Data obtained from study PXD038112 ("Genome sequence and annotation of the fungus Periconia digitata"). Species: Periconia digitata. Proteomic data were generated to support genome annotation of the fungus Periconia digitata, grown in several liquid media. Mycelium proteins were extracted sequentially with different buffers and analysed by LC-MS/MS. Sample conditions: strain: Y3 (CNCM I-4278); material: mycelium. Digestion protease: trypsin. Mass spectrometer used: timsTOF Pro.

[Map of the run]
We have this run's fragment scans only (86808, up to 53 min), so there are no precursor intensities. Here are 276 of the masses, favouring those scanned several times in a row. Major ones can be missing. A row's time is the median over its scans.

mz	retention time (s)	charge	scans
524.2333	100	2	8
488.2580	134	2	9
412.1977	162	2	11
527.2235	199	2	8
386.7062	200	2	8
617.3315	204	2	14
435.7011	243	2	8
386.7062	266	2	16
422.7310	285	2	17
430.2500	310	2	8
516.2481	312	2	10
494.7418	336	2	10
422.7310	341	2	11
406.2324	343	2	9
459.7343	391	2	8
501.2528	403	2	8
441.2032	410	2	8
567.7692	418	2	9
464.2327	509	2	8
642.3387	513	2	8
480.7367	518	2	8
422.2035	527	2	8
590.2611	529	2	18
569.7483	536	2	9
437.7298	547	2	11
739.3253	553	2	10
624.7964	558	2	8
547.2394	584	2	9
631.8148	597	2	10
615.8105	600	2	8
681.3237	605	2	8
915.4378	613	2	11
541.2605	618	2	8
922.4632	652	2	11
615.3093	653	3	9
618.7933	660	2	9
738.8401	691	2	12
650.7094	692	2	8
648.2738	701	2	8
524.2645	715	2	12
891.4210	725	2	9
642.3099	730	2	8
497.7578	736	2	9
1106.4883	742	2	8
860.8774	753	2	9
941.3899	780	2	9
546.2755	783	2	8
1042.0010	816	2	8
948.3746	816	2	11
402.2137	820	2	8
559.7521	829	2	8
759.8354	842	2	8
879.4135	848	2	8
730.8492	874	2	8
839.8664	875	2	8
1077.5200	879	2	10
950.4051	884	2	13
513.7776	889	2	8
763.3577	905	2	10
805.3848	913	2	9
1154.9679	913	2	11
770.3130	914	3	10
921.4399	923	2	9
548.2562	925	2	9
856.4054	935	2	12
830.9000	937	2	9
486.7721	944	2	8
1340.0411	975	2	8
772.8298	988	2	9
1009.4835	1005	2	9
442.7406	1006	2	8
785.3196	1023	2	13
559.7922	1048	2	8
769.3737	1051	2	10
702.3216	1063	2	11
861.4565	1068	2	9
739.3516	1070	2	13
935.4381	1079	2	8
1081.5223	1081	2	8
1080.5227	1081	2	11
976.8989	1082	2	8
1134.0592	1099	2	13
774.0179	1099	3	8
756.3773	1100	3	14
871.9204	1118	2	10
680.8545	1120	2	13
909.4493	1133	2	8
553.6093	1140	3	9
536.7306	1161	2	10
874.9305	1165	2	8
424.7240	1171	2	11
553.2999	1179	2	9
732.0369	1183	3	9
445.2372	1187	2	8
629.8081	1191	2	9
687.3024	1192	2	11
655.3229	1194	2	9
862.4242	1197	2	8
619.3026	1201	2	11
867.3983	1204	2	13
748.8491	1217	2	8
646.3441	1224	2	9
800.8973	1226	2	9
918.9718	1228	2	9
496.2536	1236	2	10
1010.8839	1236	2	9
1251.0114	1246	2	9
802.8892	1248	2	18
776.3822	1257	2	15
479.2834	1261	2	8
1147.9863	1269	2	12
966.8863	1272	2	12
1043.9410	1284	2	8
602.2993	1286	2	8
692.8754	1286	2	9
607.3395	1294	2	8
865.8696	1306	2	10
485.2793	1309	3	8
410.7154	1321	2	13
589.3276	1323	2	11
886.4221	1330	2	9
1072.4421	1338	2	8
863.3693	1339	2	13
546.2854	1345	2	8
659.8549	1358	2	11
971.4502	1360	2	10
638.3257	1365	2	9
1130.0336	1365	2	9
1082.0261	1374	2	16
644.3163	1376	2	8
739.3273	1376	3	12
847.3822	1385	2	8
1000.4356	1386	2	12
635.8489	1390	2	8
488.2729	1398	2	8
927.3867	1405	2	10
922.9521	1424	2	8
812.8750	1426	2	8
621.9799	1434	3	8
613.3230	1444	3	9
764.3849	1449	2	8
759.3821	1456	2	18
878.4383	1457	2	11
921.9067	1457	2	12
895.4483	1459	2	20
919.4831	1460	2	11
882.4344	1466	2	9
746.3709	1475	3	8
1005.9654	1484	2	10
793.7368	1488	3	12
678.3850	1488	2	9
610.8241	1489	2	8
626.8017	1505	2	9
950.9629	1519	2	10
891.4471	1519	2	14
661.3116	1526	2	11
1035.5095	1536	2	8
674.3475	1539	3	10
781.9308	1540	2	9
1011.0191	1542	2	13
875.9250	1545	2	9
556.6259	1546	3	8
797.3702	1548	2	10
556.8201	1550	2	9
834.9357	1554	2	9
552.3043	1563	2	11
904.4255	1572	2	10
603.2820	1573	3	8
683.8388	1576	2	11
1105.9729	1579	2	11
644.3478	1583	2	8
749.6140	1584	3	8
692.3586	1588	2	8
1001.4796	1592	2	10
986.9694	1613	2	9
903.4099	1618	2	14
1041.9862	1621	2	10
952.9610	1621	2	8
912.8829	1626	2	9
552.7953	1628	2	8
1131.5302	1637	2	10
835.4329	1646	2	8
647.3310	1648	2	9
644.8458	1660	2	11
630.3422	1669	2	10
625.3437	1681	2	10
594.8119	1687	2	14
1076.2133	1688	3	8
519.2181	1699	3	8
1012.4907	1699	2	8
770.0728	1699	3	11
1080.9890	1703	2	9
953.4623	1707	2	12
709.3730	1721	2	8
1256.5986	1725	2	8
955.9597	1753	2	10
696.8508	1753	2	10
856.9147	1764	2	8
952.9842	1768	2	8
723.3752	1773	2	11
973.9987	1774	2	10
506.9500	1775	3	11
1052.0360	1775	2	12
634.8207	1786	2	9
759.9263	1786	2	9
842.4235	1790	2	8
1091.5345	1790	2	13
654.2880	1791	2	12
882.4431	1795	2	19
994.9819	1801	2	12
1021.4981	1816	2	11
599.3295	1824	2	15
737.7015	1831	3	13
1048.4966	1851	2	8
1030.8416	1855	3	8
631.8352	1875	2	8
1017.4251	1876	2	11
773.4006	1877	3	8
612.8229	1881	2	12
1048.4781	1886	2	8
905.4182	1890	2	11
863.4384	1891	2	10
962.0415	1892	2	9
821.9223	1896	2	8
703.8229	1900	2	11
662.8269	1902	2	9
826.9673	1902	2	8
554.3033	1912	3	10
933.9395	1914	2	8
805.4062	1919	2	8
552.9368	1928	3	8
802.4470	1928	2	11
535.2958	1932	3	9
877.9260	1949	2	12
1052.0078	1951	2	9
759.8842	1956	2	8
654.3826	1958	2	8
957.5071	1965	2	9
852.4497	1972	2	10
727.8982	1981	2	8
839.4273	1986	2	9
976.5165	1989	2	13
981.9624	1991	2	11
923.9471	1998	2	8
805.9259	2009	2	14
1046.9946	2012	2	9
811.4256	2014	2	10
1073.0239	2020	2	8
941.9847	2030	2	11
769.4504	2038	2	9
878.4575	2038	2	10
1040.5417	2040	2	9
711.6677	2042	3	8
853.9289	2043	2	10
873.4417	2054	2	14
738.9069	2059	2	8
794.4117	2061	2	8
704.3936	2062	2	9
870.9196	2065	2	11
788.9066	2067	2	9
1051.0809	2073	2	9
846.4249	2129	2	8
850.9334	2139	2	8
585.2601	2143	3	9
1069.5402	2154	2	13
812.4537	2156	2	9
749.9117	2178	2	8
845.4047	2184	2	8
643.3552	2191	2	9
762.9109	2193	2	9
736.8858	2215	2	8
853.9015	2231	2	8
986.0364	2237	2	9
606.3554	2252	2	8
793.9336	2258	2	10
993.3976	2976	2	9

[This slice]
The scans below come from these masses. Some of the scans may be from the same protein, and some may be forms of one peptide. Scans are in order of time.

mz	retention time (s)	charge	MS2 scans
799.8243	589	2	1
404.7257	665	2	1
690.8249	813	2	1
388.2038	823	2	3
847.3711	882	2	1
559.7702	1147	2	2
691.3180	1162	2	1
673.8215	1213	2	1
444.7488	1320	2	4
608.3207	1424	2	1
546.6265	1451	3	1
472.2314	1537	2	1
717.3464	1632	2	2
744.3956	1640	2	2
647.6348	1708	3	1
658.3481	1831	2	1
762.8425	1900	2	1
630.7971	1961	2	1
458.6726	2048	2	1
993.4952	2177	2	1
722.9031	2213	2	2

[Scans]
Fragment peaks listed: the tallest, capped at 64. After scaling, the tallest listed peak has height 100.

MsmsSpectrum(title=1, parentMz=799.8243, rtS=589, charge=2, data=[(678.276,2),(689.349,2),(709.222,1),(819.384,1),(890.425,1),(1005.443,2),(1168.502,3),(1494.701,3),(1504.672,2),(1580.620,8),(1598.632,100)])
Annotation: 819.384 y(6); 890.425 y(7); 1005.443 y(8); 1168.502 y(9); 709.222 b(6); 1598.632 precursor
First choice: EDADYDAEEEEKR
Est. probability: 90%
Source protein: Vacuolar protein sorting-associated protein (PDIGIT_LOCUS3501, A0A9W4U7I2)

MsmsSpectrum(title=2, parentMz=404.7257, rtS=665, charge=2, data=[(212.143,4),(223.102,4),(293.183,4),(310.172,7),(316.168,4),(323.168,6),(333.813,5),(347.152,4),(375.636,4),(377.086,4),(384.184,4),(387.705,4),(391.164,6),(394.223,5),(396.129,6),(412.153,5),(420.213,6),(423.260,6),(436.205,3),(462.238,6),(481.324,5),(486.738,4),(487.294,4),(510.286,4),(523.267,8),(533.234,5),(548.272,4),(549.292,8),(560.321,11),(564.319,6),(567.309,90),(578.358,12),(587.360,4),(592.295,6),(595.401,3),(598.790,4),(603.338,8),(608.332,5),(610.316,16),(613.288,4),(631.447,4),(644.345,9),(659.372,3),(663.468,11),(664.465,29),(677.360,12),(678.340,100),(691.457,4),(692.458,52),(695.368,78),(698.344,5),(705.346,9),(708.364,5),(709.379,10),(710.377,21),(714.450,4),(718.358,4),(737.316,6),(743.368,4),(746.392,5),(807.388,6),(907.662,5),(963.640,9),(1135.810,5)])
Annotation: 310.172 y(2); 423.260 y(3); 510.286 y(4); 567.309 y(5); 695.368 y(6); 549.292 y(5)-H2O; 677.360 y(6)-H2O; 678.340 y(6)-NH3; 644.345 b(6)-H2O
First choice: LQGSLYK
Est. probability: 90%
Source protein: Vacuolar protein sorting-associated protein (PDIGIT_LOCUS3501, A0A9W4U7I2)

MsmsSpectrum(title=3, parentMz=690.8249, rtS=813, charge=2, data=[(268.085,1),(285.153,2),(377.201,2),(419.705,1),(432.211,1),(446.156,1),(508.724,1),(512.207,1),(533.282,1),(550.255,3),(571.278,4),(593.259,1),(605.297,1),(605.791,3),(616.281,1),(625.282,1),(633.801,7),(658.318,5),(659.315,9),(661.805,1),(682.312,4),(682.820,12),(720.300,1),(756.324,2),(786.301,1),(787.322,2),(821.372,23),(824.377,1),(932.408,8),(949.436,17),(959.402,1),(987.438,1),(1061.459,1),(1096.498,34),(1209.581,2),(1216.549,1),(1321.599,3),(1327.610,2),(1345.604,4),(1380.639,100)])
Annotation: 377.201 y(3); 571.278 y(5); 658.318 y(6); 821.372 y(7); 949.436 y(8); 1096.498 y(9); 1209.581 y(10); 605.297 y(10) 2+; 633.801 y(11) 2+; 285.153 b(3); 932.408 y(8)-NH3; 625.282 y(11)-NH3 2+; 987.438 b(9)-NH3; 682.312 precursor-NH3 2+; 1380.639 precursor
First choice: NGLFQYSHGTEK
Est. probability: 99%
Source protein: O-methyltransferase (PDIGIT_LOCUS1980, A0A9W4XEI6)

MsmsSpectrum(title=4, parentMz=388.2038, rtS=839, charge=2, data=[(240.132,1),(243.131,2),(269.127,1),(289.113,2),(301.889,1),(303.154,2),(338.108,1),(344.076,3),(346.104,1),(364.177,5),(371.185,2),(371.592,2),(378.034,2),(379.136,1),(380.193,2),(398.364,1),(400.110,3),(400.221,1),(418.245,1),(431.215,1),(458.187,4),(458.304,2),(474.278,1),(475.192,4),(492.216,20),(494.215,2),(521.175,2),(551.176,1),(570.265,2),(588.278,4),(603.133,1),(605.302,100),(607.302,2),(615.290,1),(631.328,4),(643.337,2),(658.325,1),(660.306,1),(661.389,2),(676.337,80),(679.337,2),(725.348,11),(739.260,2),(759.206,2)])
Annotation: 492.216 y(4); 605.302 y(5); 303.154 y(5) 2+; 676.337 y(6); 475.192 y(4)-NH3; 588.278 y(5)-NH3; 658.325 y(6)-H2O
First choice: VALEGMR
Est. probability: 60%
Other possibilities: another sequence or form - 40%
Source protein: Vacuolar protein sorting-associated protein (PDIGIT_LOCUS3501, A0A9W4U7I2), if the peptide is right

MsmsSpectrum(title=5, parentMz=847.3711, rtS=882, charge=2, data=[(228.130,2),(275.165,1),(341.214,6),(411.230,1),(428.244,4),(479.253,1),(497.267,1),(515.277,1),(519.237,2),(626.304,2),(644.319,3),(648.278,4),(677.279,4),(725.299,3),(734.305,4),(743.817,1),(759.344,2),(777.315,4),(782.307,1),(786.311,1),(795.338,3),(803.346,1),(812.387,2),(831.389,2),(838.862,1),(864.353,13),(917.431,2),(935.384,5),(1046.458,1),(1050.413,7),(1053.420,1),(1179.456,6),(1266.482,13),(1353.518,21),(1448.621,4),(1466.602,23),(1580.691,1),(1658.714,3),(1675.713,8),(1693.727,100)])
Annotation: 275.165 y(2); 519.237 y(4); 648.278 y(5); 777.315 y(6); 864.353 y(7); 935.384 y(8); 1050.413 y(9); 1179.456 y(10); 1266.482 y(11); 1353.518 y(12); 1466.602 y(13); 228.130 b(2); 341.214 b(3); 428.244 b(4); 515.277 b(5); 644.319 b(6); 759.344 b(7); 1046.458 b(10); 725.299 y(13)-NH3 2+; 497.267 b(5)-H2O; 626.304 b(6)-H2O; 838.862 precursor-NH3 2+; 1693.727 precursor
First choice: NIISSEDASEEDEQK
Est. probability: 99%
Source protein: Vacuolar protein sorting-associated protein (PDIGIT_LOCUS3501, A0A9W4U7I2)

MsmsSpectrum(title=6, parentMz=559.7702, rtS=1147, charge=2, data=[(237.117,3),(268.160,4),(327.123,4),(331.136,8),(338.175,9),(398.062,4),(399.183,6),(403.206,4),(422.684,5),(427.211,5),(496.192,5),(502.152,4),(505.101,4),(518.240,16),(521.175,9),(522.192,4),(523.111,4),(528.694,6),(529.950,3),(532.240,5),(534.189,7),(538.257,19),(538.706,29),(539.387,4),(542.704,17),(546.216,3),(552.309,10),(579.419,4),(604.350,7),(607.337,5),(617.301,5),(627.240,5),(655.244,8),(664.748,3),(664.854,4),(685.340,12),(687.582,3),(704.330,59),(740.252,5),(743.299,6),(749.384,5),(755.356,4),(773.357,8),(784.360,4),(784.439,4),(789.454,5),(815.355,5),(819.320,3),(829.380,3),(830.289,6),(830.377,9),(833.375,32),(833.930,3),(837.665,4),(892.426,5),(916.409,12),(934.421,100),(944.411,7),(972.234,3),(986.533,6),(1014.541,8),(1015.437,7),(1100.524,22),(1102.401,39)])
Annotation: 403.206 y(3); 518.240 y(4); 617.301 y(5); 704.330 y(6); 833.375 y(7); 934.421 y(8); 815.355 y(7)-H2O; 916.409 y(8)-H2O; 268.160 b(3)-H2O; 829.380 b(8)-H2O
First choice: AITESVDMPR
Est. probability: 95%
Source protein: Vacuolar protein sorting-associated protein (PDIGIT_LOCUS3501, A0A9W4U7I2)

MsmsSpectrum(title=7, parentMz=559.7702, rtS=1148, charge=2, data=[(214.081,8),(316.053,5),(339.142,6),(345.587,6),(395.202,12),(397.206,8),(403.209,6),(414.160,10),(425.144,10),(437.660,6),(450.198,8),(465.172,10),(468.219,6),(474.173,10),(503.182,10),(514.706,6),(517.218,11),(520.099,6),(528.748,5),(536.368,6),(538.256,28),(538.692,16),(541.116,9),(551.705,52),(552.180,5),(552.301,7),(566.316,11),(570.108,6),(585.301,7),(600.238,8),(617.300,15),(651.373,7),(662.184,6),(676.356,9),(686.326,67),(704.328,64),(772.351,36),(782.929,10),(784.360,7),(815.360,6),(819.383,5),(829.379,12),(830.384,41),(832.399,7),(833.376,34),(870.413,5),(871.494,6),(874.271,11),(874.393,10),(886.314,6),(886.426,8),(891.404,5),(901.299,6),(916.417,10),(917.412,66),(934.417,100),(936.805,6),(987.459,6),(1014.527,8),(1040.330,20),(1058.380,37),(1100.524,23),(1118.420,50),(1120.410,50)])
Same precursor as scan 6 and at about the same time. Recurring here: scan 6's y(3), y(5), y(6), y(7) and y(8).
Annotation: 403.209 y(3); 617.300 y(5); 704.328 y(6); 833.376 y(7); 934.417 y(8); 686.326 y(6)-H2O; 815.360 y(7)-H2O; 916.417 y(8)-H2O; 917.412 y(8)-NH3; 397.206 b(4)-H2O; 829.379 b(8)-H2O
First choice: AITESVDMPR
Est. probability: 85%
Other possibilities: another sequence or form - 15%
Source protein: Vacuolar protein sorting-associated protein (PDIGIT_LOCUS3501, A0A9W4U7I2)

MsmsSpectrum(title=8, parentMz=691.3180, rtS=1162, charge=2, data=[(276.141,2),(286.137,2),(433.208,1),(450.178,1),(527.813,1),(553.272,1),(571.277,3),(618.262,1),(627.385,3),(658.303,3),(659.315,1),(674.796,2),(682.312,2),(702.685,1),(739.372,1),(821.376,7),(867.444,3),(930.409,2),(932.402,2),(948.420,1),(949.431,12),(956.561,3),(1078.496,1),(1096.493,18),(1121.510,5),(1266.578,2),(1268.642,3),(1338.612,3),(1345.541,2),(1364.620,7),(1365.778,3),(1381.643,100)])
Compared with scan 3, this peptide measures about 0.99 Da heavier. Recurring here: scan 3's y(5), y(6), y(7), y(8) and y(9). Shifted by that mass: scan 3's b(3) to 286.137.
Annotation: 571.277 y(5); 658.303 y(6); 821.376 y(7); 949.431 y(8); 1096.493 y(9); 1266.578 y(11); 286.137 b(3); 433.208 b(4); 948.420 b(8); 618.262 b(11) 2+; 553.272 y(5)-H2O; 932.402 y(8)-NH3; 1078.496 y(9)-H2O; 930.409 b(8)-H2O; 682.312 precursor-H2O 2+
First choice: N(+0.98)GLFQYSHGTEK
Est. probability: 95%
Source protein: O-methyltransferase (PDIGIT_LOCUS1980, A0A9W4XEI6)

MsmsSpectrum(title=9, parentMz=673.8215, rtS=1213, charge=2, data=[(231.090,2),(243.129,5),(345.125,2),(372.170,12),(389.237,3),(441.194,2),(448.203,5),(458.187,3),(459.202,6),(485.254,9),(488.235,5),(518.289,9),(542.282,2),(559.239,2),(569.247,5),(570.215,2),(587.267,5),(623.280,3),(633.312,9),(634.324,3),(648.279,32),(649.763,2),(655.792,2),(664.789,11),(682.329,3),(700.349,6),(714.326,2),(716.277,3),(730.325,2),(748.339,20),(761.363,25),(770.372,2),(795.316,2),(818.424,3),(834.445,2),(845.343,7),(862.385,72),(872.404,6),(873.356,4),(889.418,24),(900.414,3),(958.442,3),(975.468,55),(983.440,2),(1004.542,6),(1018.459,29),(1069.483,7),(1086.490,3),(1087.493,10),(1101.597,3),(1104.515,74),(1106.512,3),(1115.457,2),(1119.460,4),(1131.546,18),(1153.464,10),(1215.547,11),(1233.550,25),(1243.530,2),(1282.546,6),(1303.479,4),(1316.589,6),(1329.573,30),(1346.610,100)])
Annotation: 518.289 y(4); 633.312 y(5); 748.339 y(6); 862.385 y(7); 975.468 y(8); 488.235 y(8) 2+; 1104.515 y(9); 1233.550 y(10); 243.129 b(2); 372.170 b(3); 485.254 b(4); 714.326 b(6); 730.325 y(6)-H2O; 845.343 y(7)-NH3; 958.442 y(8)-NH3; 1086.490 y(9)-H2O; 1087.493 y(9)-NH3; 1215.547 y(10)-H2O; 458.187 internal LNDD
First choice: IEELNDDETLR
Est. probability: 99%
Source protein: Vacuolar protein sorting-associated protein (PDIGIT_LOCUS3501, A0A9W4U7I2)
Likely also present: SELEQIAEGDEK [z=2] - 448.203 y(4); 459.202 b(4); 648.279 y(6); 700.349 b(6); 761.363 y(7); 889.418 y(8); 1018.459 y(9); 1131.546 y(10)

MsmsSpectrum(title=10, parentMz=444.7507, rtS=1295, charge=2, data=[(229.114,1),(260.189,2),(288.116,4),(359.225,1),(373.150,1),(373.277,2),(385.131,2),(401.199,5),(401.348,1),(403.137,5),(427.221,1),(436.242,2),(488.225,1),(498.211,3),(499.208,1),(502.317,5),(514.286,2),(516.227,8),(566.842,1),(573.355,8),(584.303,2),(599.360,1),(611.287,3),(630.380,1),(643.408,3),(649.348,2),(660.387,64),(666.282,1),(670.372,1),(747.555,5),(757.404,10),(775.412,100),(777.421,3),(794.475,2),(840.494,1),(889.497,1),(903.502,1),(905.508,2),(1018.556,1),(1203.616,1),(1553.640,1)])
Annotation: 373.277 y(3); 502.317 y(4); 573.355 y(5); 660.387 y(6); 775.412 y(7); 229.114 b(2); 516.227 b(5); 757.404 y(7)-H2O; 498.211 b(5)-H2O; 436.242 precursor-NH3 2+; 288.116 internal SAE; 401.199 internal SAEL
First choice: LDSAELLK
Est. probability: 99%
Source protein: Vacuolar protein sorting-associated protein (PDIGIT_LOCUS3501, A0A9W4U7I2)

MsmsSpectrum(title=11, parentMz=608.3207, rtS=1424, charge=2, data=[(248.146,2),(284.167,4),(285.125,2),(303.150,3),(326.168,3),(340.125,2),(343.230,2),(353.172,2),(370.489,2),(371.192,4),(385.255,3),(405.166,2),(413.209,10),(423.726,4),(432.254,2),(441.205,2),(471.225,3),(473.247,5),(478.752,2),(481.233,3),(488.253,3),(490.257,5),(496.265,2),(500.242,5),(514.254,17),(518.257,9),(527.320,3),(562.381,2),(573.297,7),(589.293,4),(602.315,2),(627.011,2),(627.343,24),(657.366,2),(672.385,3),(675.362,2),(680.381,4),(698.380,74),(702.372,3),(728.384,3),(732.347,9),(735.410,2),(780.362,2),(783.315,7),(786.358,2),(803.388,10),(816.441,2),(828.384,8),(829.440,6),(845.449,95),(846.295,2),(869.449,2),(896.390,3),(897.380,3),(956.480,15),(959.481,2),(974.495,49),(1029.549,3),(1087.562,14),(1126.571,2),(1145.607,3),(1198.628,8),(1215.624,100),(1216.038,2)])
Annotation: 284.167 y(2); 413.209 y(3); 514.254 y(4); 627.343 y(5); 698.380 y(6); 845.449 y(7); 974.495 y(8); 1087.562 y(9); 371.192 b(4); 518.257 b(5); 589.293 b(6); 702.372 b(7); 680.381 y(6)-H2O; 956.480 y(8)-H2O; 478.752 y(8)-H2O 2+; 1126.571 y(10)-H2O; 500.242 b(5)-H2O; 1215.624 precursor; 481.233 internal LTEH
First choice: AGLEFALTEHK
Est. probability: 99%
Source protein: Vacuolar protein sorting-associated protein (PDIGIT_LOCUS3501, A0A9W4U7I2)

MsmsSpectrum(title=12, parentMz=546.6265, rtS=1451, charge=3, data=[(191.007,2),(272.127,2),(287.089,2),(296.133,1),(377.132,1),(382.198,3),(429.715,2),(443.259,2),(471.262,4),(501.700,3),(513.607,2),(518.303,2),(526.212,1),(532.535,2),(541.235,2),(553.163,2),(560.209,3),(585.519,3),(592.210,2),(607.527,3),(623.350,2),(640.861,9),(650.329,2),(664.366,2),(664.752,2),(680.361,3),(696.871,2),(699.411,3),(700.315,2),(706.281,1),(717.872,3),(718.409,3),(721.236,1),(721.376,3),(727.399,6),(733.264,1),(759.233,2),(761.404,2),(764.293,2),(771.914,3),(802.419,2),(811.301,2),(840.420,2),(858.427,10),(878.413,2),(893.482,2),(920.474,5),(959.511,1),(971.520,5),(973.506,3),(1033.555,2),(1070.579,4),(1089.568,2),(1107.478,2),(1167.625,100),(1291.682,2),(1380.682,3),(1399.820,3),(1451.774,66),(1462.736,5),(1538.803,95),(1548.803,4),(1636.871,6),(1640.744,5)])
Annotation: 650.329 y(6); 721.376 y(7); 858.427 y(8); 429.715 y(8) 2+; 971.520 y(9); 1070.579 y(10); 1167.625 y(11); 640.861 y(12) 2+; 1451.774 y(14); 1538.803 y(15); 513.607 y(15) 3+; 471.262 b(5); 840.420 y(8)-H2O; 717.872 y(14)-NH3 2+; 761.404 y(15)-NH3 2+; 443.259 a(5); 296.133 internal HAS; 518.303 internal PVLHA
First choice: VSGNLPVLHASISDTK
Est. probability: 99%
Source protein: Vacuolar protein sorting-associated protein (PDIGIT_LOCUS3501, A0A9W4U7I2)

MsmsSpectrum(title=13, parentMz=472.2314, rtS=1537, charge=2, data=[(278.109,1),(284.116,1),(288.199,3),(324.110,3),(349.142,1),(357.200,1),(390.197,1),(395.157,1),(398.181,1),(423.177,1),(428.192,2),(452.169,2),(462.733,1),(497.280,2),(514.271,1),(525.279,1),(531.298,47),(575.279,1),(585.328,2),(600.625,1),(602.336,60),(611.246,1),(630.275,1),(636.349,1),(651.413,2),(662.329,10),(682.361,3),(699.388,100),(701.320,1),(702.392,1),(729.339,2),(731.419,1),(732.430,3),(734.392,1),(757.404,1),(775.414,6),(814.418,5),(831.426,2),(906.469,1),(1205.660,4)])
Annotation: 288.199 y(2); 531.298 y(4); 602.336 y(5); 699.388 y(6); 814.418 y(7); 514.271 y(4)-NH3; 682.361 y(6)-NH3; 324.110 b(3)-H2O; 395.157 b(4)-H2O; 452.169 b(5)-H2O; 525.279 internal PAGWL
First choice: EDPAGWLR
Est. probability: 99%
Source protein: Vacuolar protein sorting-associated protein (PDIGIT_LOCUS3501, A0A9W4U7I2)

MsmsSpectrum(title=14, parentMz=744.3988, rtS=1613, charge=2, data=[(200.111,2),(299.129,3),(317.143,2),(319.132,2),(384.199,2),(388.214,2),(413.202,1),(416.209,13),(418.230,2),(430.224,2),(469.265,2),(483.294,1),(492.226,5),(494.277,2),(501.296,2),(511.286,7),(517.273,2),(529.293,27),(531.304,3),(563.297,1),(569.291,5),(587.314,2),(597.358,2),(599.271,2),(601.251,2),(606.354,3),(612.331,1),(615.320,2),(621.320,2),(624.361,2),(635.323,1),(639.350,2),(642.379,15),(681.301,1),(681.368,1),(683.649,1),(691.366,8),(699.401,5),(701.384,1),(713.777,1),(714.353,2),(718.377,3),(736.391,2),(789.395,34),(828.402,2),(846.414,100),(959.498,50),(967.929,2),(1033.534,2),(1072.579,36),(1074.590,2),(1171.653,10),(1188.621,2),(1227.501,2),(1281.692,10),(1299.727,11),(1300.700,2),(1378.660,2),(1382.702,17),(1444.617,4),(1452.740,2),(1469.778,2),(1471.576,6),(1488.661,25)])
Annotation: 492.226 y(4); 789.395 y(7); 846.414 y(8); 959.498 y(9); 1072.579 y(10); 1171.653 y(11); 317.143 b(3); 416.209 b(4); 529.293 b(5); 642.379 b(6); 699.401 b(7); 828.402 y(8)-H2O; 1281.692 y(12)-H2O; 299.129 b(3)-H2O; 511.286 b(5)-H2O; 624.361 b(6)-H2O; 388.214 a(4); 501.296 a(5); 413.202 internal PSID
First choice: STQVLIGPSIDETK
Est. probability: 99%
Source protein: Vacuolar protein sorting-associated protein (PDIGIT_LOCUS3501, A0A9W4U7I2)

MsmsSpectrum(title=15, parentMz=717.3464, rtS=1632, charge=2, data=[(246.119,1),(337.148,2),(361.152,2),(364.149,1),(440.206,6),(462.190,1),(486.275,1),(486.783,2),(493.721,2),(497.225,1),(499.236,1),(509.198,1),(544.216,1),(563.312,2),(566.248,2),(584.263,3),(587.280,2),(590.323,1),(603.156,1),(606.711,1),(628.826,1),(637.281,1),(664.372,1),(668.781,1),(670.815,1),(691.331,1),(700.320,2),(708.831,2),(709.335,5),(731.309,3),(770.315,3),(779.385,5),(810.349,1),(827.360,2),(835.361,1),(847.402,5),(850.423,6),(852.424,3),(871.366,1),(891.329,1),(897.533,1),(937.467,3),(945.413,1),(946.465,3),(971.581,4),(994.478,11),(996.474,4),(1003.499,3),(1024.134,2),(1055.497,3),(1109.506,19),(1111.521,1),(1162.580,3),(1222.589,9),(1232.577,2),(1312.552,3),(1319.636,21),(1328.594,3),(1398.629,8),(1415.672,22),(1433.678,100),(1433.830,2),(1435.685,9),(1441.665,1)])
Annotation: 563.312 y(5); 664.372 y(6); 779.385 y(7); 850.423 y(8); 937.467 y(9); 994.478 y(10); 1109.506 y(11); 1222.589 y(12); 1319.636 y(13); 440.206 b(4); 497.225 b(5); 584.263 b(6); 770.315 b(8); 871.366 b(9); 1055.497 b(11); 566.248 b(6)-H2O; 637.281 b(7)-H2O; 708.831 precursor-NH3 2+; 1433.678 precursor
First choice: NPLDGSADTALTMK
Est. probability: 99%
Source protein: Vacuolar protein sorting-associated protein (PDIGIT_LOCUS3501, A0A9W4U7I2)

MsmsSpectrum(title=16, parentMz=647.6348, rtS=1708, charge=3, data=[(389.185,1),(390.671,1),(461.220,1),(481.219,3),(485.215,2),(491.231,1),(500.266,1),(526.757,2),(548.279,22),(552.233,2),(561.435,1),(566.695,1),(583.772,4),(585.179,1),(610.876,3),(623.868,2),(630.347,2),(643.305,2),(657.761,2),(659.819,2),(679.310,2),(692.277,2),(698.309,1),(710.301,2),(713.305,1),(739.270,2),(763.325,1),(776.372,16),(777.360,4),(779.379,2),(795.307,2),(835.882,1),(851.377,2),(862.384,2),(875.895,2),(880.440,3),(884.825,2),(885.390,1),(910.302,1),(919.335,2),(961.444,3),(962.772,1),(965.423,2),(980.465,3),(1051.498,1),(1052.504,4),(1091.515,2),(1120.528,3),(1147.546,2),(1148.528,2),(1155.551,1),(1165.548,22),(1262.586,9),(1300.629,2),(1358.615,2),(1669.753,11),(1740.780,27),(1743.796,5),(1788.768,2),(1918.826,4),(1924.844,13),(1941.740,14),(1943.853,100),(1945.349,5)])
Annotation: 548.279 y(4); 679.310 y(5); 776.372 y(6); 961.444 y(8); 481.219 y(8) 2+; 1669.753 y(14); 1740.780 y(15); 500.266 b(5); 980.465 b(9); 1051.498 b(10); 1165.548 b(11); 1262.586 b(12); 862.384 y(15)-NH3 2+; 1147.546 b(11)-H2O; 1148.528 b(11)-NH3
First choice: SLAVEDHVEANPMPEFR
Est. probability: 99%
Source protein: Vacuolar protein sorting-associated protein (PDIGIT_LOCUS3501, A0A9W4U7I2)

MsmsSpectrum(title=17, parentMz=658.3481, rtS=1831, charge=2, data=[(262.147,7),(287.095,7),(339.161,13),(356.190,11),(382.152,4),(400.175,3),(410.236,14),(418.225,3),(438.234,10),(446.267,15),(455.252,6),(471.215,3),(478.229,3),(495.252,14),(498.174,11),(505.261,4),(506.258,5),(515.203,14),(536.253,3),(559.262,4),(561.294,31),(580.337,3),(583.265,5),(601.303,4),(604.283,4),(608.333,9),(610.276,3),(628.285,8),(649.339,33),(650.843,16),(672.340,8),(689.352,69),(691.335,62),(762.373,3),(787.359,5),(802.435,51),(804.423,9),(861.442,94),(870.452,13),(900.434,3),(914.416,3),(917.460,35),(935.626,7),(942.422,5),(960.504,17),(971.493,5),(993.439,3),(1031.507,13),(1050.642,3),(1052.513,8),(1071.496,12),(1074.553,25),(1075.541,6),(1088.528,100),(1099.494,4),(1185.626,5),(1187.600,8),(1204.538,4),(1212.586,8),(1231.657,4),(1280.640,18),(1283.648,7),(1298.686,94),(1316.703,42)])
Annotation: 418.225 y(4); 505.261 y(5); 691.335 y(6); 804.423 y(7); 861.442 y(8); 960.504 y(9); 1074.553 y(10); 356.190 b(3); 455.252 b(4); 339.161 b(3)-NH3; 438.234 b(4)-NH3; 495.252 b(5)-NH3; 608.333 b(6)-NH3; 1052.513 b(10)-H2O; 649.339 precursor-H2O 2+
First choice: QLNVGIWSGDVK
Est. probability: 99%
Source protein: Vacuolar protein sorting-associated protein (PDIGIT_LOCUS3501, A0A9W4U7I2)

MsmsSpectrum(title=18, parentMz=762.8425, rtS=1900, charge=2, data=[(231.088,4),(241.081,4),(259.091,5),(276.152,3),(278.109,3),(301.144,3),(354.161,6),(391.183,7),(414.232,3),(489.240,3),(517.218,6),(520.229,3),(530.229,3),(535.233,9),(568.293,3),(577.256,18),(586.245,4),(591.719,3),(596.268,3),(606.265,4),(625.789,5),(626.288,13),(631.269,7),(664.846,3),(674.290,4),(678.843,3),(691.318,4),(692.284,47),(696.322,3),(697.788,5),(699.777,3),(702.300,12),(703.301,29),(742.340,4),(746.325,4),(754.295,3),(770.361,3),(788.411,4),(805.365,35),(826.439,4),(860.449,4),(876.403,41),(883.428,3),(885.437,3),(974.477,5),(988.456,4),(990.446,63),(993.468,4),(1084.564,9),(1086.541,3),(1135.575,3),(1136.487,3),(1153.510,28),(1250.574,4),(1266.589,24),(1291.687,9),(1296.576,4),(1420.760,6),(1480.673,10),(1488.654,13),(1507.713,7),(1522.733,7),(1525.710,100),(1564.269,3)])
Annotation: 276.152 y(2); 391.183 y(3); 577.256 y(4); 692.284 y(5); 805.365 y(6); 876.403 y(7); 990.446 y(8); 1153.510 y(9); 1266.589 y(10); 259.091 b(2); 535.233 b(4); 1136.487 y(9)-NH3; 241.081 b(2)-H2O; 354.161 b(3)-H2O; 517.218 b(4)-H2O; 631.269 b(5)-H2O; 702.300 b(6)-H2O; 278.109 internal YN
First choice: EELYNAIDWDEK
Est. probability: 99%
Source protein: Vacuolar protein sorting-associated protein (PDIGIT_LOCUS3501, A0A9W4U7I2)

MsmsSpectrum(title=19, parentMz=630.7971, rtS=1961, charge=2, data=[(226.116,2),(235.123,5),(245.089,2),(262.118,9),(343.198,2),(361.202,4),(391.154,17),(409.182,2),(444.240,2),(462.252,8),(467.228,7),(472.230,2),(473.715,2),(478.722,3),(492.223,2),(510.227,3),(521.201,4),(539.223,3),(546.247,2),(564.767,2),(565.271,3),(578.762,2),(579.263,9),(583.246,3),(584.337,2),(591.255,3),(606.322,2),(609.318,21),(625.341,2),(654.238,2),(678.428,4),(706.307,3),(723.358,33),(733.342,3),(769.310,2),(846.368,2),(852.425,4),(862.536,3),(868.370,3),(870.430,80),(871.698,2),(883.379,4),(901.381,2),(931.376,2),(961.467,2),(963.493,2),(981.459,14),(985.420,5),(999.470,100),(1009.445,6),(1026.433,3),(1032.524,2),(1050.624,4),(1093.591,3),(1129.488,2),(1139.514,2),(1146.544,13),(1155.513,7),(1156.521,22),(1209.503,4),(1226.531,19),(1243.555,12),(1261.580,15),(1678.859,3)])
Annotation: 361.202 y(3); 462.252 y(4); 609.318 y(5); 723.358 y(6); 870.430 y(7); 1146.544 y(9); 262.118 b(2); 391.154 b(3); 999.470 b(8); 343.198 y(3)-H2O; 444.240 y(4)-H2O; 852.425 y(7)-H2O; 564.767 y(9)-H2O 2+; 565.271 y(9)-NH3 2+; 245.089 b(2)-NH3; 521.201 b(4)-NH3; 883.379 b(7)-NH3; 981.459 b(8)-H2O; 409.182 internal FNF; 510.227 internal FNFT
First choice: NFEFNFTVDK
Est. probability: 99%
Source protein: Vacuolar protein sorting-associated protein (PDIGIT_LOCUS3501, A0A9W4U7I2)

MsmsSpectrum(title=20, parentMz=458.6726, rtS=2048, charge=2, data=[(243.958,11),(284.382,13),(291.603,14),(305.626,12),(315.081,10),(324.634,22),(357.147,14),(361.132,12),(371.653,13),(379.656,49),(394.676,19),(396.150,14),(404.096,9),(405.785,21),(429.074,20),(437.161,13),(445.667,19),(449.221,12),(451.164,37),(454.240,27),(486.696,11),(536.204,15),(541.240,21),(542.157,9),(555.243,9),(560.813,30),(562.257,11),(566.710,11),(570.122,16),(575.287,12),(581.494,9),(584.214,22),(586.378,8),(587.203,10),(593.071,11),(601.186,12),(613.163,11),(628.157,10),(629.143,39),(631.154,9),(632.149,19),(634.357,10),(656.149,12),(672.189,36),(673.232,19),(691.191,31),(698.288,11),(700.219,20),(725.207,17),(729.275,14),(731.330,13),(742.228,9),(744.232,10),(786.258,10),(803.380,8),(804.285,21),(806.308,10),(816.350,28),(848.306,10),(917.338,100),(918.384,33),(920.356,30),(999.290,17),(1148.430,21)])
Annotation: -
First choice: unidentified

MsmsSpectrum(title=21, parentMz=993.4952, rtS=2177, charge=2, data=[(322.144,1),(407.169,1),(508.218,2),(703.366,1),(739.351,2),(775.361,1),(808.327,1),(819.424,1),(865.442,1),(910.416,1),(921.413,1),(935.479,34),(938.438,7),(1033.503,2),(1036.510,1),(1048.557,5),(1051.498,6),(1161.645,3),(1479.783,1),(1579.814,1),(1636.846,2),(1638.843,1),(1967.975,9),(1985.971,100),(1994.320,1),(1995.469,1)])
Annotation: 1051.498 y(8); 935.479 b(8); 1048.557 b(9); 1161.645 b(10); 1985.971 precursor
First choice: LLFDELGFIIDEDQYR
Est. probability: 60%
Other possibilities: another sequence or form - 40%
Source protein: Vacuolar protein sorting-associated protein (PDIGIT_LOCUS3501, A0A9W4U7I2), if the peptide is right

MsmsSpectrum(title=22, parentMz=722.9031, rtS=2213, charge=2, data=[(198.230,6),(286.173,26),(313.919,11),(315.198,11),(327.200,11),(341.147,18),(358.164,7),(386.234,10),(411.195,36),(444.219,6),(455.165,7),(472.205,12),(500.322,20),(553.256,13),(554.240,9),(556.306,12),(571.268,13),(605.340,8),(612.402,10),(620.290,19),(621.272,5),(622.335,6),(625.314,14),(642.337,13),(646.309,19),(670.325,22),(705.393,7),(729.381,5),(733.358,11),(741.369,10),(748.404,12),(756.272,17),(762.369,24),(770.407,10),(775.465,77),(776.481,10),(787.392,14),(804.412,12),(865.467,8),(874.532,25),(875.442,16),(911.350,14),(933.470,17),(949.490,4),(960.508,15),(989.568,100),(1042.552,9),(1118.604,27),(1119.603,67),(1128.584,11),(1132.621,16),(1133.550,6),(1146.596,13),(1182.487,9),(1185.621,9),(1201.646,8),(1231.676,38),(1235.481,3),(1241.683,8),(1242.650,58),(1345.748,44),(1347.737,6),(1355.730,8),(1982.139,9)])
Annotation: 315.198 y(3); 386.234 y(4); 612.402 y(6); 775.465 y(7); 874.532 y(8); 989.568 y(9); 1118.604 y(10); 1231.676 y(11); 1345.748 y(12); 327.200 b(3); 571.268 b(5); 670.325 b(6); 1201.646 b(11); 553.256 b(5)-H2O; 554.240 b(5)-NH3; 1042.552 b(9)-NH3; 642.337 a(6)
First choice: VNIEDVYLLAAPK
Est. probability: 99%
Source protein: Vacuolar protein sorting-associated protein (PDIGIT_LOCUS3501, A0A9W4U7I2)

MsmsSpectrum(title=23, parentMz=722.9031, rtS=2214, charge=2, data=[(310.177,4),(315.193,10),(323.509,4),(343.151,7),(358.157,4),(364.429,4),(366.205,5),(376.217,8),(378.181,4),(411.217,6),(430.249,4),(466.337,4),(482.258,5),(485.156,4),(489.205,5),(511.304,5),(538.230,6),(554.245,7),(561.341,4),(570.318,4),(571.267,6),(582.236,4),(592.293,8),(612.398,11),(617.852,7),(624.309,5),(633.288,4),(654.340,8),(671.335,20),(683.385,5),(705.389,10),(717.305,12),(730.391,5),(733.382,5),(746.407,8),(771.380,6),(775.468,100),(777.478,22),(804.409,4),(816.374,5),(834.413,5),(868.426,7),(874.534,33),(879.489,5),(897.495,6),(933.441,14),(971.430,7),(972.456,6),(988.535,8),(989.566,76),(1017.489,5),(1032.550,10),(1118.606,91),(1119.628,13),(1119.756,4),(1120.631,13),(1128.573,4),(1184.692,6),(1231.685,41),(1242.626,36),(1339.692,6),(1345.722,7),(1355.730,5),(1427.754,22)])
The same precursor as scan 22 and at about the same time. Recurring here: that scan's b(5), y(6), y(7), y(8), y(9), y(10), y(11) and y(12).
Annotation: 612.398 y(6); 775.468 y(7); 874.534 y(8); 989.566 y(9); 1118.606 y(10); 1231.685 y(11); 1345.722 y(12); 571.267 b(5); 310.177 b(3)-NH3; 554.245 b(5)-NH3; 816.374 b(7)-NH3; 358.157 internal IED
First choice: VNIEDVYLLAAPK
Est. probability: 99%
Source protein: Vacuolar protein sorting-associated protein (PDIGIT_LOCUS3501, A0A9W4U7I2)

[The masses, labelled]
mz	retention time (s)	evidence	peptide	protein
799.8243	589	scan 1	EDADYDAEEEEKR	Vacuolar protein sorting-associated protein (A0A9W4U7I2)
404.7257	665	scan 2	LQGSLYK	Vacuolar protein sorting-associated protein (A0A9W4U7I2)
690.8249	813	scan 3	NGLFQYSHGTEK	O-methyltransferase (A0A9W4XEI6)
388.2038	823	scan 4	VALEGMR (uncertain)	Vacuolar protein sorting-associated protein (A0A9W4U7I2), if the peptide is right
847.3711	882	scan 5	NIISSEDASEEDEQK	Vacuolar protein sorting-associated protein (A0A9W4U7I2)
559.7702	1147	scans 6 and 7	AITESVDMPR	Vacuolar protein sorting-associated protein (A0A9W4U7I2)
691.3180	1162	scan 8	N(+0.98)GLFQYSHGTEK	O-methyltransferase (A0A9W4XEI6)
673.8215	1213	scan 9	IEELNDDETLR	Vacuolar protein sorting-associated protein (A0A9W4U7I2)
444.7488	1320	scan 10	LDSAELLK	Vacuolar protein sorting-associated protein (A0A9W4U7I2)
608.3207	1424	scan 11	AGLEFALTEHK	Vacuolar protein sorting-associated protein (A0A9W4U7I2)
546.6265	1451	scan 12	VSGNLPVLHASISDTK	Vacuolar protein sorting-associated protein (A0A9W4U7I2)
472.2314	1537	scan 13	EDPAGWLR	Vacuolar protein sorting-associated protein (A0A9W4U7I2)
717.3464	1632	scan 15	NPLDGSADTALTMK	Vacuolar protein sorting-associated protein (A0A9W4U7I2)
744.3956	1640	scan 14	STQVLIGPSIDETK	Vacuolar protein sorting-associated protein (A0A9W4U7I2)
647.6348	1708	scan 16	SLAVEDHVEANPMPEFR	Vacuolar protein sorting-associated protein (A0A9W4U7I2)
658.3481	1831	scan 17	QLNVGIWSGDVK	Vacuolar protein sorting-associated protein (A0A9W4U7I2)
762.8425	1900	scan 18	EELYNAIDWDEK	Vacuolar protein sorting-associated protein (A0A9W4U7I2)
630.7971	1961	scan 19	NFEFNFTVDK	Vacuolar protein sorting-associated protein (A0A9W4U7I2)
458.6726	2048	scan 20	unknown	-
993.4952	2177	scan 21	LLFDELGFIIDEDQYR (uncertain)	Vacuolar protein sorting-associated protein (A0A9W4U7I2), if the peptide is right
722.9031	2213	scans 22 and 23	VNIEDVYLLAAPK	Vacuolar protein sorting-associated protein (A0A9W4U7I2)

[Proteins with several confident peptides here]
- Scans 1, 2, 5, 6, 7, 9, 10, 11, 12, 13, 14, 15, 16, 17, 18, 19, 22 and 23: 16 peptides of Vacuolar protein sorting-associated protein (PDIGIT_LOCUS3501, A0A9W4U7I2). These scans cover residues 25-36, 80-105, 114-121, 335-342, 459-470, 472-481, 568-578, 600-613, 663-673, 752-765, 805-820, 916-932 and 971-1002 of its 3190 residues. Scans 4 and 21 may belong here too.